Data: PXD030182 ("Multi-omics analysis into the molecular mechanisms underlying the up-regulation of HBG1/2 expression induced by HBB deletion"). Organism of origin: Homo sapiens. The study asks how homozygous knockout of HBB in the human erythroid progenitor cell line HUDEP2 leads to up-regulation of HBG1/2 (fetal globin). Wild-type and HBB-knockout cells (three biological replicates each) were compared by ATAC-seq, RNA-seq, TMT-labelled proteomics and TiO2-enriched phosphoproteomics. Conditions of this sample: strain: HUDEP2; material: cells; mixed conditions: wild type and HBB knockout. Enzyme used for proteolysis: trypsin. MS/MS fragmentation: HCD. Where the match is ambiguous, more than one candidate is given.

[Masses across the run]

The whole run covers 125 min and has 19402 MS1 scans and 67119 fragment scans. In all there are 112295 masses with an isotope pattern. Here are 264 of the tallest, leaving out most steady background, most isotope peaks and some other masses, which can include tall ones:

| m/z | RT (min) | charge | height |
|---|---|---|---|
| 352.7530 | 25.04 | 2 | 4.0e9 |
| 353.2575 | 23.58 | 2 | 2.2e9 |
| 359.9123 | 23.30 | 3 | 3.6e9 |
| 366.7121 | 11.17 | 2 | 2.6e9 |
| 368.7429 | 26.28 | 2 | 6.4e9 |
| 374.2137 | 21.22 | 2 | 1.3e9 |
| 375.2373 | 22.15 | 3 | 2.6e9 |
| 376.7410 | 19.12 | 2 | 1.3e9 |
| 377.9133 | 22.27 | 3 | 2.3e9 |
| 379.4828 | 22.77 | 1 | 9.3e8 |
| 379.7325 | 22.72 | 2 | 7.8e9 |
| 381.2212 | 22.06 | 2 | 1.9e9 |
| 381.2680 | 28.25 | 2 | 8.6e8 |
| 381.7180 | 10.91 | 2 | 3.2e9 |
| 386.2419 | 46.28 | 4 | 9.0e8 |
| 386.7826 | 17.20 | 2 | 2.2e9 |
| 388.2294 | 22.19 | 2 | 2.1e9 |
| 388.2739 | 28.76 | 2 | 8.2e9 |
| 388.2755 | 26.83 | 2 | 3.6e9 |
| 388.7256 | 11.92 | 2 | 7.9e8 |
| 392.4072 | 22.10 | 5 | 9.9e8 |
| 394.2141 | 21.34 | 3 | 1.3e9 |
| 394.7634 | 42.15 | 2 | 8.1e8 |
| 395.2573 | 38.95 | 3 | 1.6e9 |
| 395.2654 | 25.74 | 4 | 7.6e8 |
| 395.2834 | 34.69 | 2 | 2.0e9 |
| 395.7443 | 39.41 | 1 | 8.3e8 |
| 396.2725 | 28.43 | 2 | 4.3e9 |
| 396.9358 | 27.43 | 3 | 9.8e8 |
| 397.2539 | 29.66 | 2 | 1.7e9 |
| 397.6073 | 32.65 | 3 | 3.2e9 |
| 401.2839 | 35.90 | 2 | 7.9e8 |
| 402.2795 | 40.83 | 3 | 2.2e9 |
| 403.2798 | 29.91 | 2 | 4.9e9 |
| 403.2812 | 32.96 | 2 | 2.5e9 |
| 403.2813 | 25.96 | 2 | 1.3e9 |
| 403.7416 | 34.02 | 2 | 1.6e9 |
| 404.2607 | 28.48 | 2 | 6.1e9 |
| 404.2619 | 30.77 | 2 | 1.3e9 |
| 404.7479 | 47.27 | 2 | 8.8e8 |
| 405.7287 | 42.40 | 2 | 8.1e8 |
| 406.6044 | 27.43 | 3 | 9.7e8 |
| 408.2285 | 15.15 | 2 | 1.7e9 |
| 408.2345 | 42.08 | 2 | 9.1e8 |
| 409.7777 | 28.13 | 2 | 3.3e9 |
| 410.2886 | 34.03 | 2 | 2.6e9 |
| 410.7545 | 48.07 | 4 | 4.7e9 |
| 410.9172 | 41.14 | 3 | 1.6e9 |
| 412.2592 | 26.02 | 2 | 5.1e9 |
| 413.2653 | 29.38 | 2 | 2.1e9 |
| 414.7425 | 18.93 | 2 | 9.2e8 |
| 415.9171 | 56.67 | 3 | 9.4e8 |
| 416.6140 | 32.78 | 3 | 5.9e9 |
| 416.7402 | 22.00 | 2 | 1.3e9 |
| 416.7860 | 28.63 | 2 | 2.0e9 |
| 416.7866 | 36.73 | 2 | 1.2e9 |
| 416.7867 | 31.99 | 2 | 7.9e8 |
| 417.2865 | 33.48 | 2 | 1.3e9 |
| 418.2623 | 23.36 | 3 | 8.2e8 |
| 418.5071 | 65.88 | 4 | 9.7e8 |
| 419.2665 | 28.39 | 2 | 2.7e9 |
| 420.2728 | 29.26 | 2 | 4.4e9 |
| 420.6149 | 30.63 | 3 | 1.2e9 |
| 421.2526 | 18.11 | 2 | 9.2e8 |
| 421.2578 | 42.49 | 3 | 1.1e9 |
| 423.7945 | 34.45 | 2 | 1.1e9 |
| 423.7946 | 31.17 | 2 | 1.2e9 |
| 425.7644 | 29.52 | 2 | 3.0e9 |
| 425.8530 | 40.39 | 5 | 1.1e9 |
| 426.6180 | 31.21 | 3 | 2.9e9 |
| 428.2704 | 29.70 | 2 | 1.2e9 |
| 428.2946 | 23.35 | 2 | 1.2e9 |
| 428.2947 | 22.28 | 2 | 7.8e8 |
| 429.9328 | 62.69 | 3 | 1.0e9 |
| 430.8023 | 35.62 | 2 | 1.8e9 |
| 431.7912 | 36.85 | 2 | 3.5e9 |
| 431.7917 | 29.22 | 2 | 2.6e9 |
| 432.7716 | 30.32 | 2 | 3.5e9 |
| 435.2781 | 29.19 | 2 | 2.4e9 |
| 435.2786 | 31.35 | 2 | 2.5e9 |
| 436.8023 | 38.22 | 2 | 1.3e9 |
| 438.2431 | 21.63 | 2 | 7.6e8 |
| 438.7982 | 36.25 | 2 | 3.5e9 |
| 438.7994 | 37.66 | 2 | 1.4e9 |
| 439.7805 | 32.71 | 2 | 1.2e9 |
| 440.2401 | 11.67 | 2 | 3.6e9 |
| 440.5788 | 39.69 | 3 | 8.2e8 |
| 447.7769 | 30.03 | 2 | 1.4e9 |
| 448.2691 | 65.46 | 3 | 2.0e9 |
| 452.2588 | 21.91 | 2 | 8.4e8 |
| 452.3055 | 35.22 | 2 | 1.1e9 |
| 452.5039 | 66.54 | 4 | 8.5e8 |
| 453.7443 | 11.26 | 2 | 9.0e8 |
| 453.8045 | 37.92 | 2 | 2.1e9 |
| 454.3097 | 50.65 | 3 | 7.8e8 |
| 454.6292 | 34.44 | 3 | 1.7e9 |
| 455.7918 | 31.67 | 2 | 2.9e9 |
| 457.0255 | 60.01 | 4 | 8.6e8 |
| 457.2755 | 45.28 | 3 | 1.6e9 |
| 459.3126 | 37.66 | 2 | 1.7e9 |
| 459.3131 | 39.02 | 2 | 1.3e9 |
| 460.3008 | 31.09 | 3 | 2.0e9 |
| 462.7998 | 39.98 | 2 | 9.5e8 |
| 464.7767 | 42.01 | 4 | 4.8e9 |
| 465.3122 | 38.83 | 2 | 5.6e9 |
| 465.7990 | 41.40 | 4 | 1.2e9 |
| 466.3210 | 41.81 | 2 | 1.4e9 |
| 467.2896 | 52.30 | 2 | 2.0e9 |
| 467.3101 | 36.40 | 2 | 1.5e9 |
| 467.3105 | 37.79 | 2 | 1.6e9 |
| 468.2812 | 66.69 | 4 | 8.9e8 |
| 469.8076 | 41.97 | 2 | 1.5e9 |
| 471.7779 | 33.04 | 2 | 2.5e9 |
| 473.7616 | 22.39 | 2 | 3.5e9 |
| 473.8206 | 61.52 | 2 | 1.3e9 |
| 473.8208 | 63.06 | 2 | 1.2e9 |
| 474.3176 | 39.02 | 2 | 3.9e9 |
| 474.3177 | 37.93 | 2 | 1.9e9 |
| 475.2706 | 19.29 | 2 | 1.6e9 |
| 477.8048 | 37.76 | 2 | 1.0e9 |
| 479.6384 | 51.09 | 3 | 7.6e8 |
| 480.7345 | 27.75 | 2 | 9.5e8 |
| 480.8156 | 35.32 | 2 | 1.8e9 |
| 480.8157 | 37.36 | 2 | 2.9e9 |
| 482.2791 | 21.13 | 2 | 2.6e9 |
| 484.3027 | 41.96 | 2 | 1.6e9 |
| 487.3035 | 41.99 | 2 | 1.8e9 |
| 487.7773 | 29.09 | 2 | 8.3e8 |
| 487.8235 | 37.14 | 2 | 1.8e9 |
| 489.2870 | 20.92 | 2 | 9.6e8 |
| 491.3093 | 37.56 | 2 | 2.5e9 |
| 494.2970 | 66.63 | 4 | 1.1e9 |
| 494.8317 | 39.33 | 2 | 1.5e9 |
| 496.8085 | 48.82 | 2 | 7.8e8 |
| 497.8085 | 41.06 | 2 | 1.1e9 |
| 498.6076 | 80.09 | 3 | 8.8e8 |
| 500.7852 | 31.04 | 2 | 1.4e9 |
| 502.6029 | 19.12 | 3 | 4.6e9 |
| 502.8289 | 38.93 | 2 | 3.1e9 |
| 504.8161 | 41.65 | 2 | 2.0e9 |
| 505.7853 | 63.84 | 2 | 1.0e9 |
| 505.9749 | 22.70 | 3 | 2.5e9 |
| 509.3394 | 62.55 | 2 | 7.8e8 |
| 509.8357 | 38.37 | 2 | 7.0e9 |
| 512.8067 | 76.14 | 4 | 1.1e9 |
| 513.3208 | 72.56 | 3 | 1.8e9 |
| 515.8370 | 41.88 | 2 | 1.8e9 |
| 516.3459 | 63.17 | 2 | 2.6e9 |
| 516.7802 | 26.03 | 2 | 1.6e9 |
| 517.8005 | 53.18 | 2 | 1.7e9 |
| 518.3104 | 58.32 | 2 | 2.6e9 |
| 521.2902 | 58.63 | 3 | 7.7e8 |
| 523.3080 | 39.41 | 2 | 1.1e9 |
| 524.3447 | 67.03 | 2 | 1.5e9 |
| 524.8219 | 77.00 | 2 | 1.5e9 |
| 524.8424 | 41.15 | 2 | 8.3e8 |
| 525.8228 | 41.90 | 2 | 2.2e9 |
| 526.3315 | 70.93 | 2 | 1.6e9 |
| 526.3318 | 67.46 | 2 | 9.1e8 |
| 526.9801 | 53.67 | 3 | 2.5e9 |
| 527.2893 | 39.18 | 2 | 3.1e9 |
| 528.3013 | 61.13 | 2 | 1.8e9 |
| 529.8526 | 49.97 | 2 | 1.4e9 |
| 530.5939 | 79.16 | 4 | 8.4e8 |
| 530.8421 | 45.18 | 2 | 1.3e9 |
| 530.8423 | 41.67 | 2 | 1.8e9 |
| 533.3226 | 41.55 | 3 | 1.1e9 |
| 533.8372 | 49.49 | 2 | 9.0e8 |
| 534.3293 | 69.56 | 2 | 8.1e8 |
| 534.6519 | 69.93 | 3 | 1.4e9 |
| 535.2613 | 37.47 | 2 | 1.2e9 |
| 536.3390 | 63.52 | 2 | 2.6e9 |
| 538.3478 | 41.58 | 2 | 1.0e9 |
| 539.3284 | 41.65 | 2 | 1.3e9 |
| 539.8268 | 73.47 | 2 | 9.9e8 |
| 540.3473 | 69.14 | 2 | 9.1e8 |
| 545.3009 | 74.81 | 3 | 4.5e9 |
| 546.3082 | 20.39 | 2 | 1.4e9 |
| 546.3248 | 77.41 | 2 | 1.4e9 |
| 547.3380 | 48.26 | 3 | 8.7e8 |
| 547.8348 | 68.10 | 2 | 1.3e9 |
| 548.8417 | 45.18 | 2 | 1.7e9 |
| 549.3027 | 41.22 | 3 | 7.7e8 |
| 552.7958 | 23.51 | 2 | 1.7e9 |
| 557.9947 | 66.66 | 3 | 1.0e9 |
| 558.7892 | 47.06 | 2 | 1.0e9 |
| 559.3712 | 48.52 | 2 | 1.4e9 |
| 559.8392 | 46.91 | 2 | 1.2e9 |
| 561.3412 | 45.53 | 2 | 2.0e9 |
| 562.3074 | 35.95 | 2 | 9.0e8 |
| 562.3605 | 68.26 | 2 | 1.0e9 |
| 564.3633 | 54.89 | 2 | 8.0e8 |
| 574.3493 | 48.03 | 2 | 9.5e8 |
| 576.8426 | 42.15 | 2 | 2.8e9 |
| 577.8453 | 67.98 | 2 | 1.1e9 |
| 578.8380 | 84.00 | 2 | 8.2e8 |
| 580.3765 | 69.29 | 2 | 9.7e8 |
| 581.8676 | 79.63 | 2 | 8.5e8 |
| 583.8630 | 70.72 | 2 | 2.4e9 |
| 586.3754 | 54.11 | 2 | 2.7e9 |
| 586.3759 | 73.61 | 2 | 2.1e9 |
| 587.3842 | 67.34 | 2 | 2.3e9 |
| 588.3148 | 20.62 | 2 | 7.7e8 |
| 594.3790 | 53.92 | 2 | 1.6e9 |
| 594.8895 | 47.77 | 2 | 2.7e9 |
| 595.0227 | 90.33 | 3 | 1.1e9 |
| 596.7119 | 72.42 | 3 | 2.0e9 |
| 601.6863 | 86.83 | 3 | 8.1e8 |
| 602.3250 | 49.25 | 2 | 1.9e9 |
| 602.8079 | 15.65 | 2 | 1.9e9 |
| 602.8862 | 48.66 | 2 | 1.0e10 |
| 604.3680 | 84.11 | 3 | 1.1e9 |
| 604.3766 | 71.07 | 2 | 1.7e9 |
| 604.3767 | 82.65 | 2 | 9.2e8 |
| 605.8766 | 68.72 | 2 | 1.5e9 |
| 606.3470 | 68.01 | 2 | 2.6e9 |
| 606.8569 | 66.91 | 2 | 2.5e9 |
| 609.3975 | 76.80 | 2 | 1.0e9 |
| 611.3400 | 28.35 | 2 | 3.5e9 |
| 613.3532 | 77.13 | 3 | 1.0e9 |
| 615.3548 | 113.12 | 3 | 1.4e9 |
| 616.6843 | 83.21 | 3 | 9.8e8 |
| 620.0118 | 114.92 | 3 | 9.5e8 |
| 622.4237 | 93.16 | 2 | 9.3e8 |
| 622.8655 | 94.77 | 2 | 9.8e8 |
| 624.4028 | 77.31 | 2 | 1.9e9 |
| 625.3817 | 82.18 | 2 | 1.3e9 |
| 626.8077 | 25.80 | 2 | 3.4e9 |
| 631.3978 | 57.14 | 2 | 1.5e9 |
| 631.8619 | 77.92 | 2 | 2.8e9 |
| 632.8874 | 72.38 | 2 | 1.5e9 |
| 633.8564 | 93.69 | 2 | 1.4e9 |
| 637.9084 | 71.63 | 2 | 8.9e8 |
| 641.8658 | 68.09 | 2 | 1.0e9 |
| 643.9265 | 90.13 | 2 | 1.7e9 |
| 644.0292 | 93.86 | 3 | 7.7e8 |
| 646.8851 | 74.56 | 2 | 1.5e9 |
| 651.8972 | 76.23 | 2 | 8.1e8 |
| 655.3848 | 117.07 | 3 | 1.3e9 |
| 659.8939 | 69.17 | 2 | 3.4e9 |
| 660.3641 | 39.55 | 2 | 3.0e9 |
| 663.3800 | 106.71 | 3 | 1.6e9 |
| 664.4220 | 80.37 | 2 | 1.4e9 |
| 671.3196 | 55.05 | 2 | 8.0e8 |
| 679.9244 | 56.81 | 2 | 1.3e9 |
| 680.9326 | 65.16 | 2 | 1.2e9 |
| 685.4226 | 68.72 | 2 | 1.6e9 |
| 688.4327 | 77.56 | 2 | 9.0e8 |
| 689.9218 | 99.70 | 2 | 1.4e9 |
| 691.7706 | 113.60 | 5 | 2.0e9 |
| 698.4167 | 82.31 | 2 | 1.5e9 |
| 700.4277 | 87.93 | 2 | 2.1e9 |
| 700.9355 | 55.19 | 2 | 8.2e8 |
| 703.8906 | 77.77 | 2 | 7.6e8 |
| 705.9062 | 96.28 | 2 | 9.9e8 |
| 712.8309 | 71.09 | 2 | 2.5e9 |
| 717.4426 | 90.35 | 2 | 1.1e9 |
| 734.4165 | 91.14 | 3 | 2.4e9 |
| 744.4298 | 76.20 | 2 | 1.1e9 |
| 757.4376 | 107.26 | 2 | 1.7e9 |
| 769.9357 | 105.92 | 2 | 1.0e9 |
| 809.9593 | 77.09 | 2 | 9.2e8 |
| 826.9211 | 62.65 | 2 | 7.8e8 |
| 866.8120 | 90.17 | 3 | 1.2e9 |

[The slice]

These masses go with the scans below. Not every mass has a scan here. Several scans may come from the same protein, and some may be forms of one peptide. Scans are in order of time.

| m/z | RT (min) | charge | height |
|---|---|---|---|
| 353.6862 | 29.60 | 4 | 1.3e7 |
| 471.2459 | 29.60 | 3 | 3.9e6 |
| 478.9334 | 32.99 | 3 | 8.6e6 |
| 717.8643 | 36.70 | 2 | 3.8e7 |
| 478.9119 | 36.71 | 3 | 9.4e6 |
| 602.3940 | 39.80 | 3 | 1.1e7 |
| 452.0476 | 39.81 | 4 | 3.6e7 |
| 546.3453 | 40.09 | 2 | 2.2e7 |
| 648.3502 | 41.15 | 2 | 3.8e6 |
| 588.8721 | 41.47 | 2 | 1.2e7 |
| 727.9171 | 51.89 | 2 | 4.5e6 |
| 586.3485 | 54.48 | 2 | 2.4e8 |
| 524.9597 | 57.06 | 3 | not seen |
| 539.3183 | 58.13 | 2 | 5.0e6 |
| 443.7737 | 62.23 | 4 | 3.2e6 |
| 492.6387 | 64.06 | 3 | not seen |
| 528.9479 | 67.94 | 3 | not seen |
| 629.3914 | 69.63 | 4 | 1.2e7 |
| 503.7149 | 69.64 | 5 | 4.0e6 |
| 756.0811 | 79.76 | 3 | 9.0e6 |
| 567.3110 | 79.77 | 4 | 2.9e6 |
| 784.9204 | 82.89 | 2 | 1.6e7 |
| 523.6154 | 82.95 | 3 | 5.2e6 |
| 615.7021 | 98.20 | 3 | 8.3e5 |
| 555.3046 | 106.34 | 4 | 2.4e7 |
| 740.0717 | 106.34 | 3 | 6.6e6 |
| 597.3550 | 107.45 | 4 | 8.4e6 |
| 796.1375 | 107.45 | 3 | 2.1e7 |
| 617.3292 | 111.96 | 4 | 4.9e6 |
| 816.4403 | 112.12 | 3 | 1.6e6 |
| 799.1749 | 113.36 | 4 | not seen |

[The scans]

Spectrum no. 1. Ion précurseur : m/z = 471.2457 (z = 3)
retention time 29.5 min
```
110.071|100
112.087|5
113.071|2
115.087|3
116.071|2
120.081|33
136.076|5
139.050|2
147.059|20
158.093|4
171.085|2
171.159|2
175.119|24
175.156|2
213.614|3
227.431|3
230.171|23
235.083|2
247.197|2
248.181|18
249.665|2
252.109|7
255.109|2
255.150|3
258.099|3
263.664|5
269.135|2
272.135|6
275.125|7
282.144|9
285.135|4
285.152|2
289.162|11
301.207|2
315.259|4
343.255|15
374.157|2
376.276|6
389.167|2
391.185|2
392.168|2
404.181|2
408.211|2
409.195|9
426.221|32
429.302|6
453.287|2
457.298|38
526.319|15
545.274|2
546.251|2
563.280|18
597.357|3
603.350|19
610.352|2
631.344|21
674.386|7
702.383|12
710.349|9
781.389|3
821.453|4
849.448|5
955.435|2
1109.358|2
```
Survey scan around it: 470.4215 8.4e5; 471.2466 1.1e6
Peaks accounted for:
- imm. H, 110.071
- b2, 457.298
- imm. F, 120.081
- y3, 426.221
- y1, 175.119
- tag ion, 230.171
- b3, 631.344
- a3, 603.350
- y4, 563.280
- b1, 343.255
- b4, 702.383
- y2, 289.162
- y3-NH3, 409.195
- y5, 710.349
- y4++, 282.144
- a4, 674.386
- HH internal, 275.125
- HN internal, 252.109
- y2-NH3, 272.135
- a2, 429.302
- imm. R-NH3, 112.087
- b5, 849.448
- a5, 821.453
- y1-NH3, 158.093
- a1, 315.259
- FH internal, 285.135
- y3++, 213.614
- y6, 781.389
- y4-NH3, 546.251
- y7, 955.435
- y4-H2O, 545.274
- HHN internal, 389.167
- y3-H2O, 408.211
Candidate peptides:
1) [+229.1629]-LNC[+71.0371]AFHHNR (highly likely, 90%)
Source protein: Zinc finger CCCH domain-containing protein 11A (ZC3H11A, O75152) (or a close relative)

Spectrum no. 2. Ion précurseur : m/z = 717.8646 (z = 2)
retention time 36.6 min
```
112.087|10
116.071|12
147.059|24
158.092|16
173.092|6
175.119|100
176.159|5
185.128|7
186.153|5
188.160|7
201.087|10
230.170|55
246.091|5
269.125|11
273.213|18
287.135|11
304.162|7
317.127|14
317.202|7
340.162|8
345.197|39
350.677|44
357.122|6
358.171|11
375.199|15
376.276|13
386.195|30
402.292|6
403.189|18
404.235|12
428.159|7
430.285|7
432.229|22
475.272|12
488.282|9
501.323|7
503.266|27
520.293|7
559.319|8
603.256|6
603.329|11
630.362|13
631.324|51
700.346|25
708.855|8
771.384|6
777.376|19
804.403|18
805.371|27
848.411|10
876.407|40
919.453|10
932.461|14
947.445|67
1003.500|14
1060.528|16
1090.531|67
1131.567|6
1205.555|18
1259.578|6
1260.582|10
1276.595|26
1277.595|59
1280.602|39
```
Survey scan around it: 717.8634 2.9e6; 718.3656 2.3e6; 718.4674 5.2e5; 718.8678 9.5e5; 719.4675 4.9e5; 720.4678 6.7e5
Peaks accounted for:
- y1, 175.119
- b7, 947.445
- y10, 1090.531
- tag ion, 230.170
- b4, 631.324
- b6, 876.407
- b1, 345.197
- b3, 503.266
- b5, 805.371
- b2, 432.229
- a5, 777.376
- y7, 804.403
- y1-NH3, 158.092
- b8, 1060.528
- y3, 375.199
- y8, 932.461
- y9, 1003.500
- C[+71.0371]AA internal, 317.127
- y6, 630.362
- a3, 475.272
- a2, 404.235
- a4, 603.329
- y3-NH3, 358.171
- y2-NH3, 287.135
- AE internal, 201.087
- a7, 919.453
- imm. R-NH3, 112.087
- a6, 848.411
- y4, 488.282
- precursor-H2O++, 708.855
- y5, 559.319
- a1, 317.202
- AI internal, 185.128
- y2, 304.162
- b9, 1131.567
- AE-CO internal, 173.092
- C[+71.0371]A internal, 246.091
Candidate peptides:
1) [+229.1629]-DSAQC[+71.0371]AAIAER (highly likely, 90%)
Source protein: NudC domain-containing protein 1 (NUDCD1, Q96RS6)

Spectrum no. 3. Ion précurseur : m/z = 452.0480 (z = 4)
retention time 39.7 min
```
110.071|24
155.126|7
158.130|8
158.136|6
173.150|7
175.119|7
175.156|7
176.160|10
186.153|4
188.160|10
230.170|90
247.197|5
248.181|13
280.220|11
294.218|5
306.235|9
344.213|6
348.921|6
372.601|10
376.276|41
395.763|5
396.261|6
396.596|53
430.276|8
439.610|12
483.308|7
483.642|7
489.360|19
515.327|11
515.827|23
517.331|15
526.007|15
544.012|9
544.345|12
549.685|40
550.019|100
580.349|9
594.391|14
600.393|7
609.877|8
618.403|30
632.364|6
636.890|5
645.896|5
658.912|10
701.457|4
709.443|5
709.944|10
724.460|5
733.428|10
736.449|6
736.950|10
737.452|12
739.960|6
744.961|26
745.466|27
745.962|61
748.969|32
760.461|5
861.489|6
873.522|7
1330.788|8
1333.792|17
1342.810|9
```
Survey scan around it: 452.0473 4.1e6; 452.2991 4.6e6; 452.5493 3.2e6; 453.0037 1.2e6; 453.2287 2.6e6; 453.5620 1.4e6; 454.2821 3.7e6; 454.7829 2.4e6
Peaks accounted for:
- tag ion, 230.170
- b4+++, 396.596
- y1, 376.276
- y3, 618.403
- y2, 489.360
- b4++, 594.391
- b5+++, 439.610
- b5++, 658.912
- y4, 733.428
- y6++, 609.877
- y3-H2O, 600.393
- y5, 861.489
- b1++, 294.218
Candidate peptides:
1) (tmt)-K(tmt)K(tmt)QDELK(tmt) (almost certain, 99%)
Source protein: ATP synthase F(0) complex subunit e, mitochondrial (ATP5ME, P56385)

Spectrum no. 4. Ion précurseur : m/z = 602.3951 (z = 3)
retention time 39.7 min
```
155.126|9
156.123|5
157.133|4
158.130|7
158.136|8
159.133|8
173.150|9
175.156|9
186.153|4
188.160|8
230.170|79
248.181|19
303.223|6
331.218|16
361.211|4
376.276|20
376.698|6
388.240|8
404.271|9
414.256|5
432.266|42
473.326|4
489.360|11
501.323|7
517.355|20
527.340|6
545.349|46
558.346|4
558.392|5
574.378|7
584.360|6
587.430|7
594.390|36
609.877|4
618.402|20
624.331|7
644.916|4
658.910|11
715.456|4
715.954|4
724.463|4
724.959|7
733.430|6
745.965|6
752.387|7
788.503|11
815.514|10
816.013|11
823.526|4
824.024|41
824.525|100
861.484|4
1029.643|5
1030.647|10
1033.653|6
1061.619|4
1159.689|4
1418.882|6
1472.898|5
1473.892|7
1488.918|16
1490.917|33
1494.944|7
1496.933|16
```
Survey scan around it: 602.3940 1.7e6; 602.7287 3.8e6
Same neutral mass as scan 3, at another charge and at about the same time. Shared peaks include that scan's b4++, b5++, y1, y2, y3, y4, y5 and y6++.
Peaks accounted for:
- tag ion, 230.170
- b4++, 594.390
- y3, 618.402
- y1, 376.276
- y2, 489.360
- b5++, 658.910
- b1, 587.430
- y4, 733.430
- b6++ isotope, 715.954
- y6++, 609.877
- y5, 861.484
- b6++, 715.456
Candidate peptides:
1) (tmt)-K(tmt)K(tmt)QDELK(tmt) (highly likely, 90%)
Source protein: ATP synthase F(0) complex subunit e, mitochondrial (ATP5ME, P56385)

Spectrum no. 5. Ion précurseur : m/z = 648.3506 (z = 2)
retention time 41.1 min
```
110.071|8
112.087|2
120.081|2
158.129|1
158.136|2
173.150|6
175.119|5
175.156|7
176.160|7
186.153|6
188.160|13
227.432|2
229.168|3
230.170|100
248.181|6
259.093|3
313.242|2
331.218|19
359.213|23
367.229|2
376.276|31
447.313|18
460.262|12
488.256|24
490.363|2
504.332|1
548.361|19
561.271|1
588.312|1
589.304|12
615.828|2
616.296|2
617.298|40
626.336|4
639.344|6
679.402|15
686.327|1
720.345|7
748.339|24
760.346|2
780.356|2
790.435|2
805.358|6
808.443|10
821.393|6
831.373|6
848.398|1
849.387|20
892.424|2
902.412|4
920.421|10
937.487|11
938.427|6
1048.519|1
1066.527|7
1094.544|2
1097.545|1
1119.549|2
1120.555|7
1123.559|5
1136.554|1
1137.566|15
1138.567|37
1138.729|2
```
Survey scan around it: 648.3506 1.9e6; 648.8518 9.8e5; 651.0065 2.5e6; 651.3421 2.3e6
Peaks accounted for:
- tag ion, 230.170
- b3, 617.298
- y1, 376.276
- b4, 748.339
- b2, 488.256
- b1, 359.213
- b5, 849.387
- y3, 548.361
- a1, 331.218
- y2, 447.313
- y4, 679.402
- a3, 589.304
- a2, 460.262
- y6, 937.487
- b6, 920.421
- y5, 808.443
- a4, 720.345
- a5, 821.393
- precursor-H2O++, 639.344
- b5-H2O, 831.373
- b6-H2O, 902.412
- EE internal, 259.093
- a6, 892.424
- y5-H2O, 790.435
Candidate peptides:
1) (tmt)-EEEMTAK(tmt) (almost certain, 99%)
Source protein: Golgin subfamily A member 4 (GOLGA4, Q13439)

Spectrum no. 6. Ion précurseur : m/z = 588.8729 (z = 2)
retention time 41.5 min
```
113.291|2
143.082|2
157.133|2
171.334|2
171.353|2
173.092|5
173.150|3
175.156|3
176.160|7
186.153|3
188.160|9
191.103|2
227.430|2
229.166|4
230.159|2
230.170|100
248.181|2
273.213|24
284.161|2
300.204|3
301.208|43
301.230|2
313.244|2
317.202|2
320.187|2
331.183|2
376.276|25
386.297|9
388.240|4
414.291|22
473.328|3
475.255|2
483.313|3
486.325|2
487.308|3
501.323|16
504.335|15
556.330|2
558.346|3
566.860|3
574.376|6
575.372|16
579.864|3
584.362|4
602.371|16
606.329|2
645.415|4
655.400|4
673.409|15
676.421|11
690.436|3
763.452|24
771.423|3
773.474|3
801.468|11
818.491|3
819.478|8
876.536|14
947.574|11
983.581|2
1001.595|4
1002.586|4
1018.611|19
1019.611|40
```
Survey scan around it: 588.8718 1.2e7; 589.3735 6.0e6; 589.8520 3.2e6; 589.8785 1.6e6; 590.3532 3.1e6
Peaks accounted for:
- tag ion, 230.170
- b1, 301.208
- y1, 376.276
- a1, 273.213
- y5, 763.452
- b2, 414.291
- b3, 501.323
- b4, 602.371
- y3, 575.372
- b5, 673.409
- y2, 504.335
- y6, 876.536
- y4, 676.421
- b6, 801.468
- a2, 386.297
- a4, 574.376
- TA internal, 173.092
- b5-H2O, 655.400
- a5, 645.415
- b4-H2O, 584.362
- y3-NH3, 558.346
- b3-H2O, 483.313
- precursor-H2O++, 579.864
- y2-NH3, 487.308
- a3, 473.328
- a6, 773.474
- y2-H2O, 486.325
Candidate peptides:
1) (tmt)-ALSTAQK(tmt) (almost certain, 99%)
Source protein: Golgin subfamily A member 4 (GOLGA4, Q13439)

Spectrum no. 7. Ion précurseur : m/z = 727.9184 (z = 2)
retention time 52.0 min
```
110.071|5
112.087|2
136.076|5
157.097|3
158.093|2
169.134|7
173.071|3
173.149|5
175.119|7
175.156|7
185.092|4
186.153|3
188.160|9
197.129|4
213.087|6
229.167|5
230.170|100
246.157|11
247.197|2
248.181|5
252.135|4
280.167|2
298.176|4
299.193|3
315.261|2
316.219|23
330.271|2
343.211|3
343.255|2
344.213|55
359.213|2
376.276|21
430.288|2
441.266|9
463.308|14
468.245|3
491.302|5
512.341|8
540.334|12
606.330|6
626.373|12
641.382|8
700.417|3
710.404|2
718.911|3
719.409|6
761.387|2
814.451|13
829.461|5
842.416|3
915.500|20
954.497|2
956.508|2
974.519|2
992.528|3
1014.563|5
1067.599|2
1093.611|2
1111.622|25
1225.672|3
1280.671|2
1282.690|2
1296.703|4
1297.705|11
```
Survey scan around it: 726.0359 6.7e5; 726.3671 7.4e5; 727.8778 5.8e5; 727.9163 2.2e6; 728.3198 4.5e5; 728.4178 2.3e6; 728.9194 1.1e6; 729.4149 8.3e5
Peaks accounted for:
- tag ion, 230.170
- b1, 344.213
- y8, 1111.622
- a1, 316.219
- y1, 376.276
- y6, 915.500
- y2, 463.308
- y5, 814.451
- y3, 626.373
- b3, 540.334
- b2, 441.266
- b4, 641.382
- a3, 512.341
- PV-CO internal, 169.134
- precursor-NH3++, 719.409
- b6, 829.461
- y7, 1014.563
- imm. Y, 136.076
- PV internal, 197.129
- PVT internal, 298.176
- b7, 992.528
- precursor-H2O++, 718.911
- b5-H2O, 710.404
- y8-H2O, 1093.611
- PVT-H2O internal, 280.167
- b7-H2O, 974.519
Candidate peptides:
1) (tmt)-NPVTSTYSK(tmt) (almost certain, 99%)
Source protein: 5'-AMP-activated protein kinase catalytic subunit alpha-1 (PRKAA1, Q13131)

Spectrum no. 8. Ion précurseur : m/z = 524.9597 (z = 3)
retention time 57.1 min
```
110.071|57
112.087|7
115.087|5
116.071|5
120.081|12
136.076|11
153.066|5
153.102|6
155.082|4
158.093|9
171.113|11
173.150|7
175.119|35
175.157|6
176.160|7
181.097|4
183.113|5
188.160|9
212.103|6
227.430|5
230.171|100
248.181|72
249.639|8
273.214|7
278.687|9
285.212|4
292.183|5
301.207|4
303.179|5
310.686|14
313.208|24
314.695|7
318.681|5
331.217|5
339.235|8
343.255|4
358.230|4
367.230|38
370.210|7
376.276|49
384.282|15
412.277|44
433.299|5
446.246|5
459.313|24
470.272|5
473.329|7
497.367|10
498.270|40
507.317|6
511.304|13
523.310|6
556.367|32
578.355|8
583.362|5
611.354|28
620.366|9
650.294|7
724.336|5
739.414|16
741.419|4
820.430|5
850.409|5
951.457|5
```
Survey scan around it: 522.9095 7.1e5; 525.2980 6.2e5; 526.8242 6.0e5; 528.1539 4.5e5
Peaks accounted for:
- tag ion, 230.171
- imm. H, 110.071
- y1, 376.276
- b2, 498.270
- b1, 367.230
- y3-CH4SO, 556.367
- b3, 611.354
- y2-CH4SO, 459.313
- b4, 739.414
- y3++, 310.686
- y3, 620.366
- y3-CH4SO++, 278.687
- b2++, 249.639
- a1, 339.235
- b4++, 370.210
- y2, 523.310
- a2, 470.272
- a3, 583.362
Candidate peptides:
1) (tmt)-HMLQVDPM(ox)K(tmt) (almost certain, 99%)
Source protein: 5'-AMP-activated protein kinase catalytic subunit alpha-1 (PRKAA1, Q13131)

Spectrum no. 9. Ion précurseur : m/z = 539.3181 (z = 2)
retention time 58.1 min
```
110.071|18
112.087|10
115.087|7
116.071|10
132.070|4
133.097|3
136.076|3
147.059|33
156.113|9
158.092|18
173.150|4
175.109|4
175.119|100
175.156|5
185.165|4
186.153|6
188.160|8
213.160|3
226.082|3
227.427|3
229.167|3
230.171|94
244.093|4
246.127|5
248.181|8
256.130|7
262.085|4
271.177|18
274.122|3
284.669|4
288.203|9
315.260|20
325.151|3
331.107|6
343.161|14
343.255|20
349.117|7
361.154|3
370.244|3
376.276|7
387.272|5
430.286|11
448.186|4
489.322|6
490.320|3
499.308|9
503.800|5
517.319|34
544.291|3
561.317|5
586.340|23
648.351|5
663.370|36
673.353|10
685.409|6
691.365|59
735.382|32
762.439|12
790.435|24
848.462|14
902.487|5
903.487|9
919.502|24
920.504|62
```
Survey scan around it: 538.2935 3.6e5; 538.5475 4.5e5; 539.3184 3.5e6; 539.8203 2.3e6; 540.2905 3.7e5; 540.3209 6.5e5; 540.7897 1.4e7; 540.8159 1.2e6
Peaks accounted for:
- y1, 175.119
- tag ion, 230.171
- b4, 691.365
- a4, 663.370
- b3, 517.319
- y6, 735.382
- b5, 790.435
- b1, 343.255
- a1, 315.260
- y1-NH3, 158.092
- y2-NH3, 271.177
- a5, 762.439
- b2, 430.286
- imm. R-NH3, 112.087
- b4-H2O, 673.353
- y2, 288.203
- b3-H2O, 499.308
- SSC[+71.0371] internal, 349.117
- a3, 489.322
- SSC[+71.0371]-H2O internal, 331.107
- y5, 648.351
- y3, 387.272
- y4, 561.317
- C[+71.0371]V-CO internal, 246.127
- SC[+71.0371] internal, 262.085
- SSC[+71.0371]V internal, 448.186
- VL-CO internal, 185.165
- VL internal, 213.160
- y3-NH3, 370.244
- C[+71.0371]V internal, 274.122
- y4-NH3, 544.291
- SC[+71.0371]V internal, 361.154
Candidate peptides:
1) [+229.1629]-ISSC[+71.0371]VLR (highly likely, 90%)
Source protein: Calmodulin-lysine N-methyltransferase (CAMKMT, Q7Z624)

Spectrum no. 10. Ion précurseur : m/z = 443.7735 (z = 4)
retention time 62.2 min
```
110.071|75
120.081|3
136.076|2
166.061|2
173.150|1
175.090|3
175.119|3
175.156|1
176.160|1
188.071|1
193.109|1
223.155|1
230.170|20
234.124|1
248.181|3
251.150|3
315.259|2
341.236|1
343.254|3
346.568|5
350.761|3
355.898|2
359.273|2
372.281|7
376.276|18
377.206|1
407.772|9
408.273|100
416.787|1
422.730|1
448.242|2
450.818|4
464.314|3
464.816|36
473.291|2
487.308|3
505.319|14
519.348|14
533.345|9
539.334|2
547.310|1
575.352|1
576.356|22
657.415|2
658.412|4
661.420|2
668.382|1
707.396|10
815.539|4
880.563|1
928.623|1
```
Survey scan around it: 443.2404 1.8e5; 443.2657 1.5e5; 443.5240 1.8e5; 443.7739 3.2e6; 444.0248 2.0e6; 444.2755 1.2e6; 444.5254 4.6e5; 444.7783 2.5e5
Peaks accounted for:
- b3++, 408.273
- imm. H, 110.071
- b4++, 464.816
- y3, 576.356
- tag ion, 230.170
- y1, 376.276
- y2, 505.319
- y4, 707.396
- b5++, 533.345
- b3, 815.539
- b1, 343.254
- LH internal, 251.150
- y2-H2O, 487.308
- b2++, 350.761
- a1, 315.259
- K(tmt)D internal, 473.291
- b5+++, 355.898
- b4, 928.623
- LH-CO internal, 223.155
- y5++, 422.730
Candidate peptides:
1) (tmt)-IK(tmt)DLHMAEK(tmt) (almost certain, 99%)
Source protein: Golgin subfamily A member 4 (GOLGA4, Q13439)

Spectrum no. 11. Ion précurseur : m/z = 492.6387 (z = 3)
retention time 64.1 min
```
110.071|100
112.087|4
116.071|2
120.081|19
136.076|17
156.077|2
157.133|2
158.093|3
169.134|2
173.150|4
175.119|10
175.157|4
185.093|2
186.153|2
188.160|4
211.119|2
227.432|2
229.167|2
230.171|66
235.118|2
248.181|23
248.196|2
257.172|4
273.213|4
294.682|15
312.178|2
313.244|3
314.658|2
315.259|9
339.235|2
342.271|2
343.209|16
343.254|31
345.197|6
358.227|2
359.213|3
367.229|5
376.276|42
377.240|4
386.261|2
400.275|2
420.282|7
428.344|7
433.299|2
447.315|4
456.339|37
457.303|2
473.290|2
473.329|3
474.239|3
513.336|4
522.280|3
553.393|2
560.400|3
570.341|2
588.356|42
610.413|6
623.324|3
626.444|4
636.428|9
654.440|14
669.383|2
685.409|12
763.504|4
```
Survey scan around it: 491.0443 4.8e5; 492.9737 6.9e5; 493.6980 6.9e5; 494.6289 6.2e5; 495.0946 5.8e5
Peaks accounted for:
- imm. H, 110.071
- tag ion, 230.171
- y1, 376.276
- y3, 588.356
- b2, 456.339
- b1, 343.254
- y4++, 343.209
- y3++, 294.682
- b4, 654.440
- y4, 685.409
- b4-H2O, 636.428
- a1, 315.259
- a2, 428.344
- a4, 626.444
- y3-H2O, 570.341
- b3, 553.393
- y2-H2O, 473.290
- HP internal, 235.118
Candidate peptides:
1) (tmt)-LIPTHPPDK(tmt) (almost certain, 99%)
Source protein: T-cell acute lymphocytic leukemia protein 1 (TAL1, P17542) (or a close relative)

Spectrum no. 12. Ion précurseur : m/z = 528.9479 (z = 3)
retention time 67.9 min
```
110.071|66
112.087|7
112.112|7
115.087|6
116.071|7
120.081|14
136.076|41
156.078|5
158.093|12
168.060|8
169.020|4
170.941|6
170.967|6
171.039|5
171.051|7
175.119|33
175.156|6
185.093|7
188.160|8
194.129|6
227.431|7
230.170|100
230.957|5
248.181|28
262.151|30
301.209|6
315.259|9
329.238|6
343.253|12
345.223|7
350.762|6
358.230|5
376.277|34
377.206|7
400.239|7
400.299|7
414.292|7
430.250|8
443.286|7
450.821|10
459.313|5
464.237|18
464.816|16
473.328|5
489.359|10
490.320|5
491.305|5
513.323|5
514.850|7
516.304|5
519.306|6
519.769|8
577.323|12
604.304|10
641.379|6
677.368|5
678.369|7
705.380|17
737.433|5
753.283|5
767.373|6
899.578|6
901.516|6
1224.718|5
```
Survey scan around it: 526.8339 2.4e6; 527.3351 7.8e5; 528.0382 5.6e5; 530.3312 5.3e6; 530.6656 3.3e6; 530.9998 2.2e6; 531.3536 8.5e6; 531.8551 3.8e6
Peaks accounted for:
- tag ion, 230.170
- imm. Y, 136.076
- y1, 175.119
- y2, 262.151
- b2, 464.237
- b4, 705.380
- b3, 577.323
- y1-NH3, 158.093
- y5, 604.304
- imm. R-NH3, 112.087
- b1, 377.206
- b2-CH4SO, 400.239
- y6, 767.373
- b4-CH4SO, 641.379
- b3-CH4SO, 513.323
Candidate peptides:
1) (tmt)-M(ox)SLQLYQVDSR (almost certain, 99%)
Source protein: 5'-AMP-activated protein kinase catalytic subunit alpha-1 (PRKAA1, Q13131)

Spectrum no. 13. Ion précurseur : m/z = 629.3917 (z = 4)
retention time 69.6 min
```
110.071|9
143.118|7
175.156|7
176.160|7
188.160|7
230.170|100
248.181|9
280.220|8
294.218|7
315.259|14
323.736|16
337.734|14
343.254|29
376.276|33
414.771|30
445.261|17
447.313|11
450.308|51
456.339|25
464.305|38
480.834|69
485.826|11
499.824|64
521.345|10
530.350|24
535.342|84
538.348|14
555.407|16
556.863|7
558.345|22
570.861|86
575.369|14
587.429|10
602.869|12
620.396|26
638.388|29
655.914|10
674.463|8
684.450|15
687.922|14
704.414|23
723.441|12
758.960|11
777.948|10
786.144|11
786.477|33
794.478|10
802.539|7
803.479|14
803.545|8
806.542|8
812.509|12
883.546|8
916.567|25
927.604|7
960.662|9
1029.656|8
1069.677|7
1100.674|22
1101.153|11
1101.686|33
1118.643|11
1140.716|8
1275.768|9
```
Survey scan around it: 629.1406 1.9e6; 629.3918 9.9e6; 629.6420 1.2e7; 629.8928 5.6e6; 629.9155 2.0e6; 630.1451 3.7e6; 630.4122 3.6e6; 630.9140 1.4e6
Peaks accounted for:
- tag ion, 230.170
- b8++, 570.861
- b7++, 535.342
- y5++, 480.834
- b6++, 499.824
- b5++, 464.305
- y1, 376.276
- b4++, 414.771
- y8++, 638.388
- b9++, 620.396
- b2++, 337.734
- y9++, 687.922
- y6++, 538.348
- y10++, 723.441
- y7++, 602.869
- y11++, 758.960
- b10++, 655.914
- y12++, 794.478
- b12++, 777.948
- b1, 587.429
- y5, 960.662
- y8, 1275.768
- b2, 674.463
- b8, 1140.716
- b7, 1069.677
- b1++, 294.218
- b5, 927.604
Candidate peptides:
1) (tmt)-K(tmt)SPGVAAAVAEDGGLK(tmt)K(tmt) (almost certain, 99%)
Source protein: DCN1-like protein 5 (DCUN1D5, Q9BTE7)

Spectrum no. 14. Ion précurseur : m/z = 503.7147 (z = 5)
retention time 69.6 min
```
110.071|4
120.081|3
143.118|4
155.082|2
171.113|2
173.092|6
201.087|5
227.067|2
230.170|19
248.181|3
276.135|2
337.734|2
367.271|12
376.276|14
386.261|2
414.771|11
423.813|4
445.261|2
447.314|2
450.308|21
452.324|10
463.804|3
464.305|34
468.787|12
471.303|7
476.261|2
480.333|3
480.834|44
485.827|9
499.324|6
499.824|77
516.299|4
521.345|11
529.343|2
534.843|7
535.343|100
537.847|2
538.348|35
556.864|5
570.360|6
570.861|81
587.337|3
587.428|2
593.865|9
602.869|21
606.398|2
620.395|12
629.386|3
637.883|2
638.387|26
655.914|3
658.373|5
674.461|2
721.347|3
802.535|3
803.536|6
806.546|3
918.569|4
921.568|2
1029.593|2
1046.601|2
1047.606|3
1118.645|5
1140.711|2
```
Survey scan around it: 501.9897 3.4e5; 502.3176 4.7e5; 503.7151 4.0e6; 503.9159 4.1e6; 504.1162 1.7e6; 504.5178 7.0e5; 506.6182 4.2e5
Same neutral mass as scan 13, at another charge and at about the same time. Shared peaks include that scan's b8++, b9++, b10++, y1, y5++, y6++, y7++ and y8++.
Peaks accounted for:
- b7++, 535.343
- b8++, 570.861
- b6++, 499.824
- y5++, 480.834
- y6++, 538.348
- b5++, 464.305
- y8++, 638.387
- y7++, 602.869
- tag ion, 230.170
- y1, 376.276
- b9++, 620.395
- y2++, 367.271
- b4++, 414.771
- y4++, 452.324
- y7-H2O++, 593.865
- AE-CO internal, 173.092
- AE internal, 201.087
- VA-CO internal, 143.118
- y3++, 423.813
- b10++, 655.914
- y8-H2O++, 629.386
- VA internal, 171.113
- b1, 587.428
- PG internal, 155.082
- b2++, 337.734
- y6-H2O++, 529.343
- b3++, 386.261
- b2, 674.461
- b8, 1140.711
Candidate peptides:
1) (tmt)-K(tmt)SPGVAAAVAEDGGLK(tmt)K(tmt) (almost certain, 99%)
Source protein: DCN1-like protein 5 (DCUN1D5, Q9BTE7)

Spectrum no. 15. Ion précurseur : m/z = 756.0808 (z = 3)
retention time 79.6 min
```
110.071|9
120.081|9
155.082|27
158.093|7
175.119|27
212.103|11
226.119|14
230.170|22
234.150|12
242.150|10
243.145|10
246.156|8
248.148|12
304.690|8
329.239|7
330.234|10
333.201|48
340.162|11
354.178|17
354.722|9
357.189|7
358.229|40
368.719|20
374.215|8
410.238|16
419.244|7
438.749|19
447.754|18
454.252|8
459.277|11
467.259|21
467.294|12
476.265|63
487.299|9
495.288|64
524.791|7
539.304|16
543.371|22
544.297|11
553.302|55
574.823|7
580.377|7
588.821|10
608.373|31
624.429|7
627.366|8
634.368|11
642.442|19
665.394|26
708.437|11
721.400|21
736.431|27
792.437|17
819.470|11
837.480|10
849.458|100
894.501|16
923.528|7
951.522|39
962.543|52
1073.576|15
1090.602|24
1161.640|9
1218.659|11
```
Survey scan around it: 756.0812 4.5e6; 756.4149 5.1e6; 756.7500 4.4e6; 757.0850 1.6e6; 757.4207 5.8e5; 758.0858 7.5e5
Peaks accounted for:
- y8, 849.458
- b2, 495.288
- b8++, 476.265
- b10++, 553.302
- y9, 962.543
- b4++, 333.201
- b1, 358.229
- b8, 951.522
- b3, 608.373
- GP internal, 155.082
- y1, 175.119
- b5, 736.431
- b4, 665.394
- y10, 1090.602
- tag ion, 230.170
- y6, 721.400
- b8-H2O++, 467.259
- b5++, 368.719
- b7-H2O++, 438.749
- b7++, 447.754
- y7, 792.437
- PGAQ internal, 354.178
- b6-H2O++, 410.238
- b7, 894.501
- y10-NH3, 1073.576
- PGA internal, 226.119
- a2, 467.294
- b2++, 248.148
- GGP internal, 212.103
- b6-H2O, 819.470
- y12, 1218.659
- y5, 634.368
- a5, 708.437
- b10-H2O++, 544.297
- QL internal, 242.150
- a1, 330.234
- b6, 837.480
- b11++, 588.821
- y4, 487.299
- imm. H, 110.071
- y11, 1161.640
- imm. F, 120.081
- y3, 374.215
- y2, 246.156
- b3++, 304.690
- a3, 580.377
- a8, 923.528
- b9++, 524.791
- b6++, 419.244
- y1-NH3, 158.093
- y3-NH3, 357.189
Candidate peptides:
1) (tmt)-QHLGATGGPGAQLGASFLQAR (almost certain, 99%)
Source protein: Ceroid-lipofuscinosis neuronal protein 6 (CLN6, Q9NWW5)

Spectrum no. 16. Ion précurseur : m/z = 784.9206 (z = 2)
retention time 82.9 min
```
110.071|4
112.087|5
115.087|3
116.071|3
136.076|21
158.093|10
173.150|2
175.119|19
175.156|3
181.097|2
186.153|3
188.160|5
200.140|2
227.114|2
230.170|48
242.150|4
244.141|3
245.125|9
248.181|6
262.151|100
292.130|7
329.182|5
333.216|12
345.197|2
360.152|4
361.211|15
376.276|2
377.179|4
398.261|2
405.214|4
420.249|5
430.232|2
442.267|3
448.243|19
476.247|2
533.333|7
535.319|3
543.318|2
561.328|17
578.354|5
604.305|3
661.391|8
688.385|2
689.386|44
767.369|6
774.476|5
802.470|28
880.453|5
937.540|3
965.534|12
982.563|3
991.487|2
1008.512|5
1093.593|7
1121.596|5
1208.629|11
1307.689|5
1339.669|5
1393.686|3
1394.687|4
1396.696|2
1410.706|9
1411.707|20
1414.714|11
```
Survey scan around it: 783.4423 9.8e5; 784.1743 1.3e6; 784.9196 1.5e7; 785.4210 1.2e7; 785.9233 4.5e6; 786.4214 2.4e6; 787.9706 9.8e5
Relative to scan 12, this peptide measures about 16.00 Da lighter. The peaks in common include scan 12's y1, y2, y5 and y6. Moved by the same mass: scan 12's b1 to 361.211, b2 to 448.243, b3 to 561.328, b4 to 689.386.
Peaks accounted for:
- y2, 262.151
- tag ion, 230.170
- b4, 689.386
- b5, 802.470
- imm. Y, 136.076
- b2, 448.243
- y1, 175.119
- b3, 561.328
- b1, 361.211
- a1, 333.216
- b6, 965.534
- y10, 1208.629
- y1-NH3, 158.093
- y2-NH3, 245.125
- a4, 661.391
- a3, 533.333
- YQ internal, 292.130
- b7, 1093.593
- y6, 767.369
- y7, 880.453
- y8, 1008.512
- b9, 1307.689
- imm. R-NH3, 112.087
- y9, 1121.596
- a5, 774.476
- SLQ internal, 329.182
- a2, 420.249
- LQ internal, 242.150
- QLY internal, 405.214
- y3-NH3, 360.152
- y3, 377.179
- y5, 604.305
- y2-H2O, 244.141
- a6, 937.540
- SLQL internal, 442.267
- y8-NH3, 991.487
- b3-H2O, 543.318
- y4, 476.247
- b2-H2O, 430.232
Candidate peptides:
1) (tmt)-MSLQLYQVDSR (almost certain, 99%)
Source protein: 5'-AMP-activated protein kinase catalytic subunit alpha-1 (PRKAA1, Q13131)

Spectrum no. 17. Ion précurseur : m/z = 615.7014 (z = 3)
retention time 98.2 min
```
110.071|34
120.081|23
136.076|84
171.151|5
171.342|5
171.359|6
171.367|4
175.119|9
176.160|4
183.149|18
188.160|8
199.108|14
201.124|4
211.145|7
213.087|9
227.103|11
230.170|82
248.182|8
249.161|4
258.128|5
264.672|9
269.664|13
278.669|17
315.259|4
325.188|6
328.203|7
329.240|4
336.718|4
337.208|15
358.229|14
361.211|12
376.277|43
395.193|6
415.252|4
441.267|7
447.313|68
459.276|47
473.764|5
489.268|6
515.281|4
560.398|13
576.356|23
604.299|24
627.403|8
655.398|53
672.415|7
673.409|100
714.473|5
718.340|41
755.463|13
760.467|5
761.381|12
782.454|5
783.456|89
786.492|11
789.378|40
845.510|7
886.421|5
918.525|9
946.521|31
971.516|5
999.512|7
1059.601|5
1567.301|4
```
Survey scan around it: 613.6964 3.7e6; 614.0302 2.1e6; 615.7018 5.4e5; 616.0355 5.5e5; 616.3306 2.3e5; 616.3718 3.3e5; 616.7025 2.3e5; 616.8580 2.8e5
Peaks accounted for:
- y4, 673.409
- b5, 783.456
- imm. Y, 136.076
- tag ion, 230.170
- y2, 447.313
- b4, 655.398
- b2, 459.276
- y1, 376.277
- b6, 946.521
- y3, 576.356
- LP-CO internal, 183.149
- y4++, 337.208
- TP internal, 199.108
- b1, 358.229
- a5, 755.463
- PE internal, 227.103
- y5, 786.492
- a6, 918.525
- a4, 627.403
- b2-H2O, 441.267
- y4-H2O++, 328.203
- LP internal, 211.145
- PVQ internal, 325.188
- b7, 1059.601
Candidate peptides:
1) (tmt)-QTPVQYLLPEAK(tmt) (almost certain, 99%)
Source protein: Carboxy-terminal domain RNA polymerase II polypeptide A small phosphatase 1 (CTDSP1, Q9GZU7)

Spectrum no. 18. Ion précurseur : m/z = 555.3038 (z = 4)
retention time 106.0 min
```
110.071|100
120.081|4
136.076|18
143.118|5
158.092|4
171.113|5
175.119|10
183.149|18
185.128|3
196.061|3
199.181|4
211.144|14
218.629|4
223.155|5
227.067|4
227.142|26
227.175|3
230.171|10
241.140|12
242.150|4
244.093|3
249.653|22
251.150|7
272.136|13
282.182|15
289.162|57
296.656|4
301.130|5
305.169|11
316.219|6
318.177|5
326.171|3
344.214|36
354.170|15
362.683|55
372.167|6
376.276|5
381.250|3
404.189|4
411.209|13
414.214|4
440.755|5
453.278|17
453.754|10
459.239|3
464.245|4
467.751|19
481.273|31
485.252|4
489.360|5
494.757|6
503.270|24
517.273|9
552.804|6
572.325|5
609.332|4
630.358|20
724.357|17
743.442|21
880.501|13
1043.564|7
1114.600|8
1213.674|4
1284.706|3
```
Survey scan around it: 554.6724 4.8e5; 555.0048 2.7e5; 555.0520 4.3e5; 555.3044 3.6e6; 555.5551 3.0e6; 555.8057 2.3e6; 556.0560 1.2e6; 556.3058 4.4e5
Peaks accounted for:
- imm. H, 110.071
- y2, 289.162
- b4++, 362.683
- b1, 344.214
- b2, 481.273
- b7++, 503.270
- y6, 743.442
- y5, 630.358
- b6++, 467.751
- imm. Y, 136.076
- PL-CO internal, 183.149
- b4, 724.357
- a2, 453.278
- b4-NH3++, 354.170
- PLA internal, 282.182
- PL internal, 211.144
- y2-NH3, 272.136
- b5++, 411.209
- y7, 880.501
- b2++, 241.140
- b3++, 305.169
- y1, 175.119
- tag ion, 230.171
- y4, 517.273
- y9, 1114.600
- HL internal, 251.150
- y8, 1043.564
- b8++, 552.804
- a1, 316.219
- AYH internal, 372.167
- b7-NH3++, 494.757
- AV internal, 171.113
- YH internal, 301.130
- HL-CO internal, 223.155
- y7++, 440.755
- AV-CO internal, 143.118
- AVA internal, 242.150
- b3, 609.332
- b3-NH3++, 296.656
- LI-CO internal, 199.181
- AYHL internal, 485.252
- y3, 404.189
- YHL internal, 414.214
- y1-NH3, 158.092
- b2-NH3, 464.245
- y10, 1213.674
- DPL internal, 326.171
- PLAV internal, 381.250
- b6-NH3++, 459.239
- QD internal, 244.093
- LA internal, 185.128
- LI internal, 227.175
- y11, 1284.706
Candidate peptides:
1) (tmt)-NHQDPLAVAYHLIIDNR (almost certain, 99%)
Source protein: 5'-AMP-activated protein kinase catalytic subunit alpha-1 (PRKAA1, Q13131)

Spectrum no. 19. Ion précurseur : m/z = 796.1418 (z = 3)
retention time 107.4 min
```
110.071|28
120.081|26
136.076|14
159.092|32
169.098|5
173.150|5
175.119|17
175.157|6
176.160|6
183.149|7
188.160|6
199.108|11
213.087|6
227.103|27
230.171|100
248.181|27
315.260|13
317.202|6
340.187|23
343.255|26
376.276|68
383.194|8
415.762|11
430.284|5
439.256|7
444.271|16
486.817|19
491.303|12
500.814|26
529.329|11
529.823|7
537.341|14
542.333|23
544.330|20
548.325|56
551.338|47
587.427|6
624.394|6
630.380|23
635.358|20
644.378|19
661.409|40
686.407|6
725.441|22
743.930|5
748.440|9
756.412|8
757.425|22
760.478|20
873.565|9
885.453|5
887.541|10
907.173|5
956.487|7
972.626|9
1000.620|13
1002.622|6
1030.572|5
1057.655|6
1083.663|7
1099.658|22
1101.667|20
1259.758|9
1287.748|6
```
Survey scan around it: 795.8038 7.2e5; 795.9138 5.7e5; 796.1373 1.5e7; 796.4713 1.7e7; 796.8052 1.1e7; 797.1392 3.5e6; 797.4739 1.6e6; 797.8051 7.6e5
Peaks accounted for:
- tag ion, 230.171
- y1, 376.276
- y3, 548.325
- b6++, 551.338
- y4, 661.409
- imm. W, 159.092
- PE internal, 227.103
- b5++, 500.814
- PEL internal, 340.187
- b6-H2O++, 542.333
- b9++, 757.425
- y8, 1099.658
- y5, 760.478
- b6, 1101.667
- b7++, 644.378
- b4++, 444.271
- b5, 1000.620
- y2, 491.303
- PE-CO internal, 199.108
- b3++, 415.762
- b4, 887.541
- a5, 972.626
- y6, 873.565
- a7, 1259.758
- PELV internal, 439.256
- b6-H2O, 1083.663
- b1, 587.427
- b7, 1287.748
Candidate peptides:
1) (tmt)-K(tmt)NEGLTWPELVIGDK(tmt) (highly likely, 90%)
Source protein: NudC domain-containing protein 1 (NUDCD1, Q96RS6)

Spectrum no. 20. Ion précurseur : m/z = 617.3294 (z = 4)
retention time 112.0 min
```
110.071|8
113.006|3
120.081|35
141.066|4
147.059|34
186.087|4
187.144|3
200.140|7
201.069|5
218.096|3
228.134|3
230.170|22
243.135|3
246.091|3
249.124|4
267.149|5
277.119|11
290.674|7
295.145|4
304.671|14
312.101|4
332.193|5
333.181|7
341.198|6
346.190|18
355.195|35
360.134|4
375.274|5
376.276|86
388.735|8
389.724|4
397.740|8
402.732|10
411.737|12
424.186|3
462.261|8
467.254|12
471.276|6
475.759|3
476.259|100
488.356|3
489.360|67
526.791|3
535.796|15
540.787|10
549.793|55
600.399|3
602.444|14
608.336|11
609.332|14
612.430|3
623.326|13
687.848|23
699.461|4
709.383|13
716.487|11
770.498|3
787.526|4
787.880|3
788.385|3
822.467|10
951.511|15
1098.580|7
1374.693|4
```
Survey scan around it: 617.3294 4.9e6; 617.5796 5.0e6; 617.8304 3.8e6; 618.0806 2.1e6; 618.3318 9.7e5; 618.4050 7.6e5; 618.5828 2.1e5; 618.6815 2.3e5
Peaks accounted for:
- b7++, 476.259
- y1, 376.276
- y2, 489.360
- b8++, 549.793
- imm. F, 120.081
- b5++, 355.195
- b10++, 687.848
- tag ion, 230.170
- b5-H2O++, 346.190
- b7, 951.511
- b4++, 304.671
- y3, 602.444
- b9++, 623.326
- b5, 709.383
- b6++, 411.737
- b7-H2O++, 467.254
- EF internal, 277.119
- b4, 608.336
- y4, 716.487
- b6-H2O++, 402.732
- b6, 822.467
- b8-H2O++, 540.787
- imm. H, 110.071
- b8, 1098.580
- NL-CO internal, 200.140
- b3, 471.276
- FF-CO internal, 267.149
- AN internal, 186.087
- C[+71.0371]AN internal, 360.134
- y5, 787.526
- EF-CO internal, 249.124
- y4-NH3, 699.461
- b10, 1374.693
- FF internal, 295.145
- EFF internal, 424.186
- C[+71.0371]A internal, 246.091
- C[+71.0371]A-CO internal, 218.096
- y5-NH3, 770.498
- IE internal, 243.135
- NL internal, 228.134
Candidate peptides:
1) [+229.1629]-PGSHTIEFFEMC[+71.0371]ANLIK[+229.1629] (highly likely, 90%)
Source protein: 5'-AMP-activated protein kinase catalytic subunit alpha-1 (PRKAA1, Q13131)

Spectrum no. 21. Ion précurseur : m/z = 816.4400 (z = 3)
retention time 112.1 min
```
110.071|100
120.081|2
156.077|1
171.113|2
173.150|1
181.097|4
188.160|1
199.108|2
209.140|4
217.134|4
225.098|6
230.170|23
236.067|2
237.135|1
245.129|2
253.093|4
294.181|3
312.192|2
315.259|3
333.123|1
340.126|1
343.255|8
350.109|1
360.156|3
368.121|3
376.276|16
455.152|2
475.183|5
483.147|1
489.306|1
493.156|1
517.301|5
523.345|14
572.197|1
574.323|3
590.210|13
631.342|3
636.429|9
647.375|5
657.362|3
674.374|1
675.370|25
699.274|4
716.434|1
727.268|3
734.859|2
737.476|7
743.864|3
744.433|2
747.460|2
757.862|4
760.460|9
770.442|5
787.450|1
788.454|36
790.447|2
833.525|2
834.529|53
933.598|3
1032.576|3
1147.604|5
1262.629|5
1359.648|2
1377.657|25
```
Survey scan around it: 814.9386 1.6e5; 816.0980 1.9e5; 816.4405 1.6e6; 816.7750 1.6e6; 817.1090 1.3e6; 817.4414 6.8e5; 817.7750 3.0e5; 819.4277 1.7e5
Peaks accounted for:
- imm. H, 110.071
- y5, 834.529
- b5, 788.454
- b10, 1377.657
- b4, 675.370
- tag ion, 230.170
- y1, 376.276
- y2, 523.345
- PFDDD internal, 590.210
- y3, 636.429
- a5, 760.460
- b1, 343.255
- y4, 737.476
- DH-CO internal, 225.098
- a4, 647.375
- PFDD internal, 475.183
- b8, 1147.604
- b5-H2O, 770.442
- b2, 517.301
- b9, 1262.629
- b11++, 757.862
- DH internal, 253.093
- PF-CO internal, 217.134
- PT-H2O internal, 181.097
- HV-CO internal, 209.140
- b4-H2O, 657.362
- PFD internal, 360.156
- b3, 574.323
- y6, 933.598
- a1, 315.259
- b7, 1032.576
- PFDDDH internal, 727.268
- DDH internal, 368.121
- TLP-H2O internal, 294.181
- PT internal, 199.108
- PT-CO internal, 171.113
- PF internal, 245.129
- TLP internal, 312.192
- b10-H2O, 1359.648
- imm. F, 120.081
- DDDH internal, 483.147
- FDDD internal, 493.156
- HV internal, 237.135
- a2, 489.306
- C[+71.0371]GT internal, 333.123
Candidate peptides:
1) [+229.1629]-LC[+71.0371]GTLPFDDDHVPTLFK[+229.1629] (highly likely, 90%)
Source protein: 5'-AMP-activated protein kinase catalytic subunit alpha-1 (PRKAA1, Q13131)

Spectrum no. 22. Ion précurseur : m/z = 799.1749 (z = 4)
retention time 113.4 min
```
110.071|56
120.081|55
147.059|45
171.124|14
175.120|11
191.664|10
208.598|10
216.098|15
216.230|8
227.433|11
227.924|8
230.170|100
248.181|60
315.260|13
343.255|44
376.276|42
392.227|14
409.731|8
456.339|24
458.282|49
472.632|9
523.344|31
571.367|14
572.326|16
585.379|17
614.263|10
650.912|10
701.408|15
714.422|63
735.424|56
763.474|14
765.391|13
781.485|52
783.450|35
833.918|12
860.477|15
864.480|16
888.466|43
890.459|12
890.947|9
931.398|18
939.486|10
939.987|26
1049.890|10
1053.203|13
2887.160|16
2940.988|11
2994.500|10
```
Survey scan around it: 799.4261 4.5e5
Peaks accounted for: no ion series assigned
Candidate peptides: no peptide assigned

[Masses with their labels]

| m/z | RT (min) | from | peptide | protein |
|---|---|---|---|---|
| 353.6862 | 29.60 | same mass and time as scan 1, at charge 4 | [+229.1629]-LNC[+71.0371]AFHHNR | ZC3H11A (or a close relative) |
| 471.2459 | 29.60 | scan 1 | [+229.1629]-LNC[+71.0371]AFHHNR | ZC3H11A (or a close relative) |
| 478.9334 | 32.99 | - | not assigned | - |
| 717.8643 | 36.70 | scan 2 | [+229.1629]-DSAQC[+71.0371]AAIAER | NUDCD1 |
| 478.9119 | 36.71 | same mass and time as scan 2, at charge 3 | [+229.1629]-DSAQC[+71.0371]AAIAER | NUDCD1 |
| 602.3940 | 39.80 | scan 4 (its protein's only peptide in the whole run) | (tmt)-K(tmt)K(tmt)QDELK(tmt) | ATP5ME (rests on one peptide) |
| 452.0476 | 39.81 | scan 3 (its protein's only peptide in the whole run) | (tmt)-K(tmt)K(tmt)QDELK(tmt) | ATP5ME (rests on one peptide) |
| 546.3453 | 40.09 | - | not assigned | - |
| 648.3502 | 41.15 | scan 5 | (tmt)-EEEMTAK(tmt) | GOLGA4 |
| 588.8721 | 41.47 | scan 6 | (tmt)-ALSTAQK(tmt) | GOLGA4 |
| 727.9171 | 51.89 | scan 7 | (tmt)-NPVTSTYSK(tmt) | PRKAA1 |
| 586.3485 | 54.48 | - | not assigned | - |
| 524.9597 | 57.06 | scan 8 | (tmt)-HMLQVDPM(ox)K(tmt) | PRKAA1 |
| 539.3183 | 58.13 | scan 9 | [+229.1629]-ISSC[+71.0371]VLR | CAMKMT |
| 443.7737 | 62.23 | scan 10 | (tmt)-IK(tmt)DLHMAEK(tmt) | GOLGA4 |
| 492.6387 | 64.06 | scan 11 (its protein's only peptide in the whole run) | (tmt)-LIPTHPPDK(tmt) | TAL1 (or a close relative) (rests on one peptide) |
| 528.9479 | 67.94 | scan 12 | (tmt)-M(ox)SLQLYQVDSR | PRKAA1 |
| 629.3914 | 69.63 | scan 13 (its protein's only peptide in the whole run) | (tmt)-K(tmt)SPGVAAAVAEDGGLK(tmt)K(tmt) | DCUN1D5 (rests on one peptide) |
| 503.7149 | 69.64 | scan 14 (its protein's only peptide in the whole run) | (tmt)-K(tmt)SPGVAAAVAEDGGLK(tmt)K(tmt) | DCUN1D5 (rests on one peptide) |
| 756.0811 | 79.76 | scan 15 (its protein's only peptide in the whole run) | (tmt)-QHLGATGGPGAQLGASFLQAR | CLN6 (rests on one peptide) |
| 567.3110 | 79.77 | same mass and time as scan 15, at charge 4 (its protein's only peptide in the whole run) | (tmt)-QHLGATGGPGAQLGASFLQAR | CLN6 (rests on one peptide) |
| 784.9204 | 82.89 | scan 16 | (tmt)-MSLQLYQVDSR | PRKAA1 |
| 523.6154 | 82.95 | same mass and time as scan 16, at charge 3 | (tmt)-MSLQLYQVDSR | PRKAA1 |
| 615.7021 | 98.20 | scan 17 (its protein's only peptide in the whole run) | (tmt)-QTPVQYLLPEAK(tmt) | CTDSP1 (rests on one peptide) |
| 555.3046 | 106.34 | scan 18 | (tmt)-NHQDPLAVAYHLIIDNR | PRKAA1 |
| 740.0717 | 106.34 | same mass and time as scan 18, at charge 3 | (tmt)-NHQDPLAVAYHLIIDNR | PRKAA1 |
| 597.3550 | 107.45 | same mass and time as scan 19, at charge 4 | (tmt)-K(tmt)NEGLTWPELVIGDK(tmt) | NUDCD1 |
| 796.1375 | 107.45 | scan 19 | (tmt)-K(tmt)NEGLTWPELVIGDK(tmt) | NUDCD1 |
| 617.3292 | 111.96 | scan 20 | [+229.1629]-PGSHTIEFFEMC[+71.0371]ANLIK[+229.1629] | PRKAA1 |
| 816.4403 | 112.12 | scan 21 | [+229.1629]-LC[+71.0371]GTLPFDDDHVPTLFK[+229.1629] | PRKAA1 |
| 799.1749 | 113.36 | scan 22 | not assigned | - |

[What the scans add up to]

- Scans 2 and 19: 2 peptides of NudC domain-containing protein 1 (NUDCD1, Q96RS6). These scans cover residues 351-365 and 372-382 of its 583 residues.
- Scans 5, 6 and 10: 3 peptides of Golgin subfamily A member 4 (GOLGA4, Q13439). These scans cover residues 333-341, 419-425 and 2067-2073 of its 2230 residues.
- Scans 7, 8, 12, 16, 18, 20 and 21: 6 peptides of 5'-AMP-activated protein kinase catalytic subunit alpha-1 (PRKAA1, Q13131). These scans cover residues 219-235, 258-266, 326-342, 449-468 and 539-555 of its 559 residues.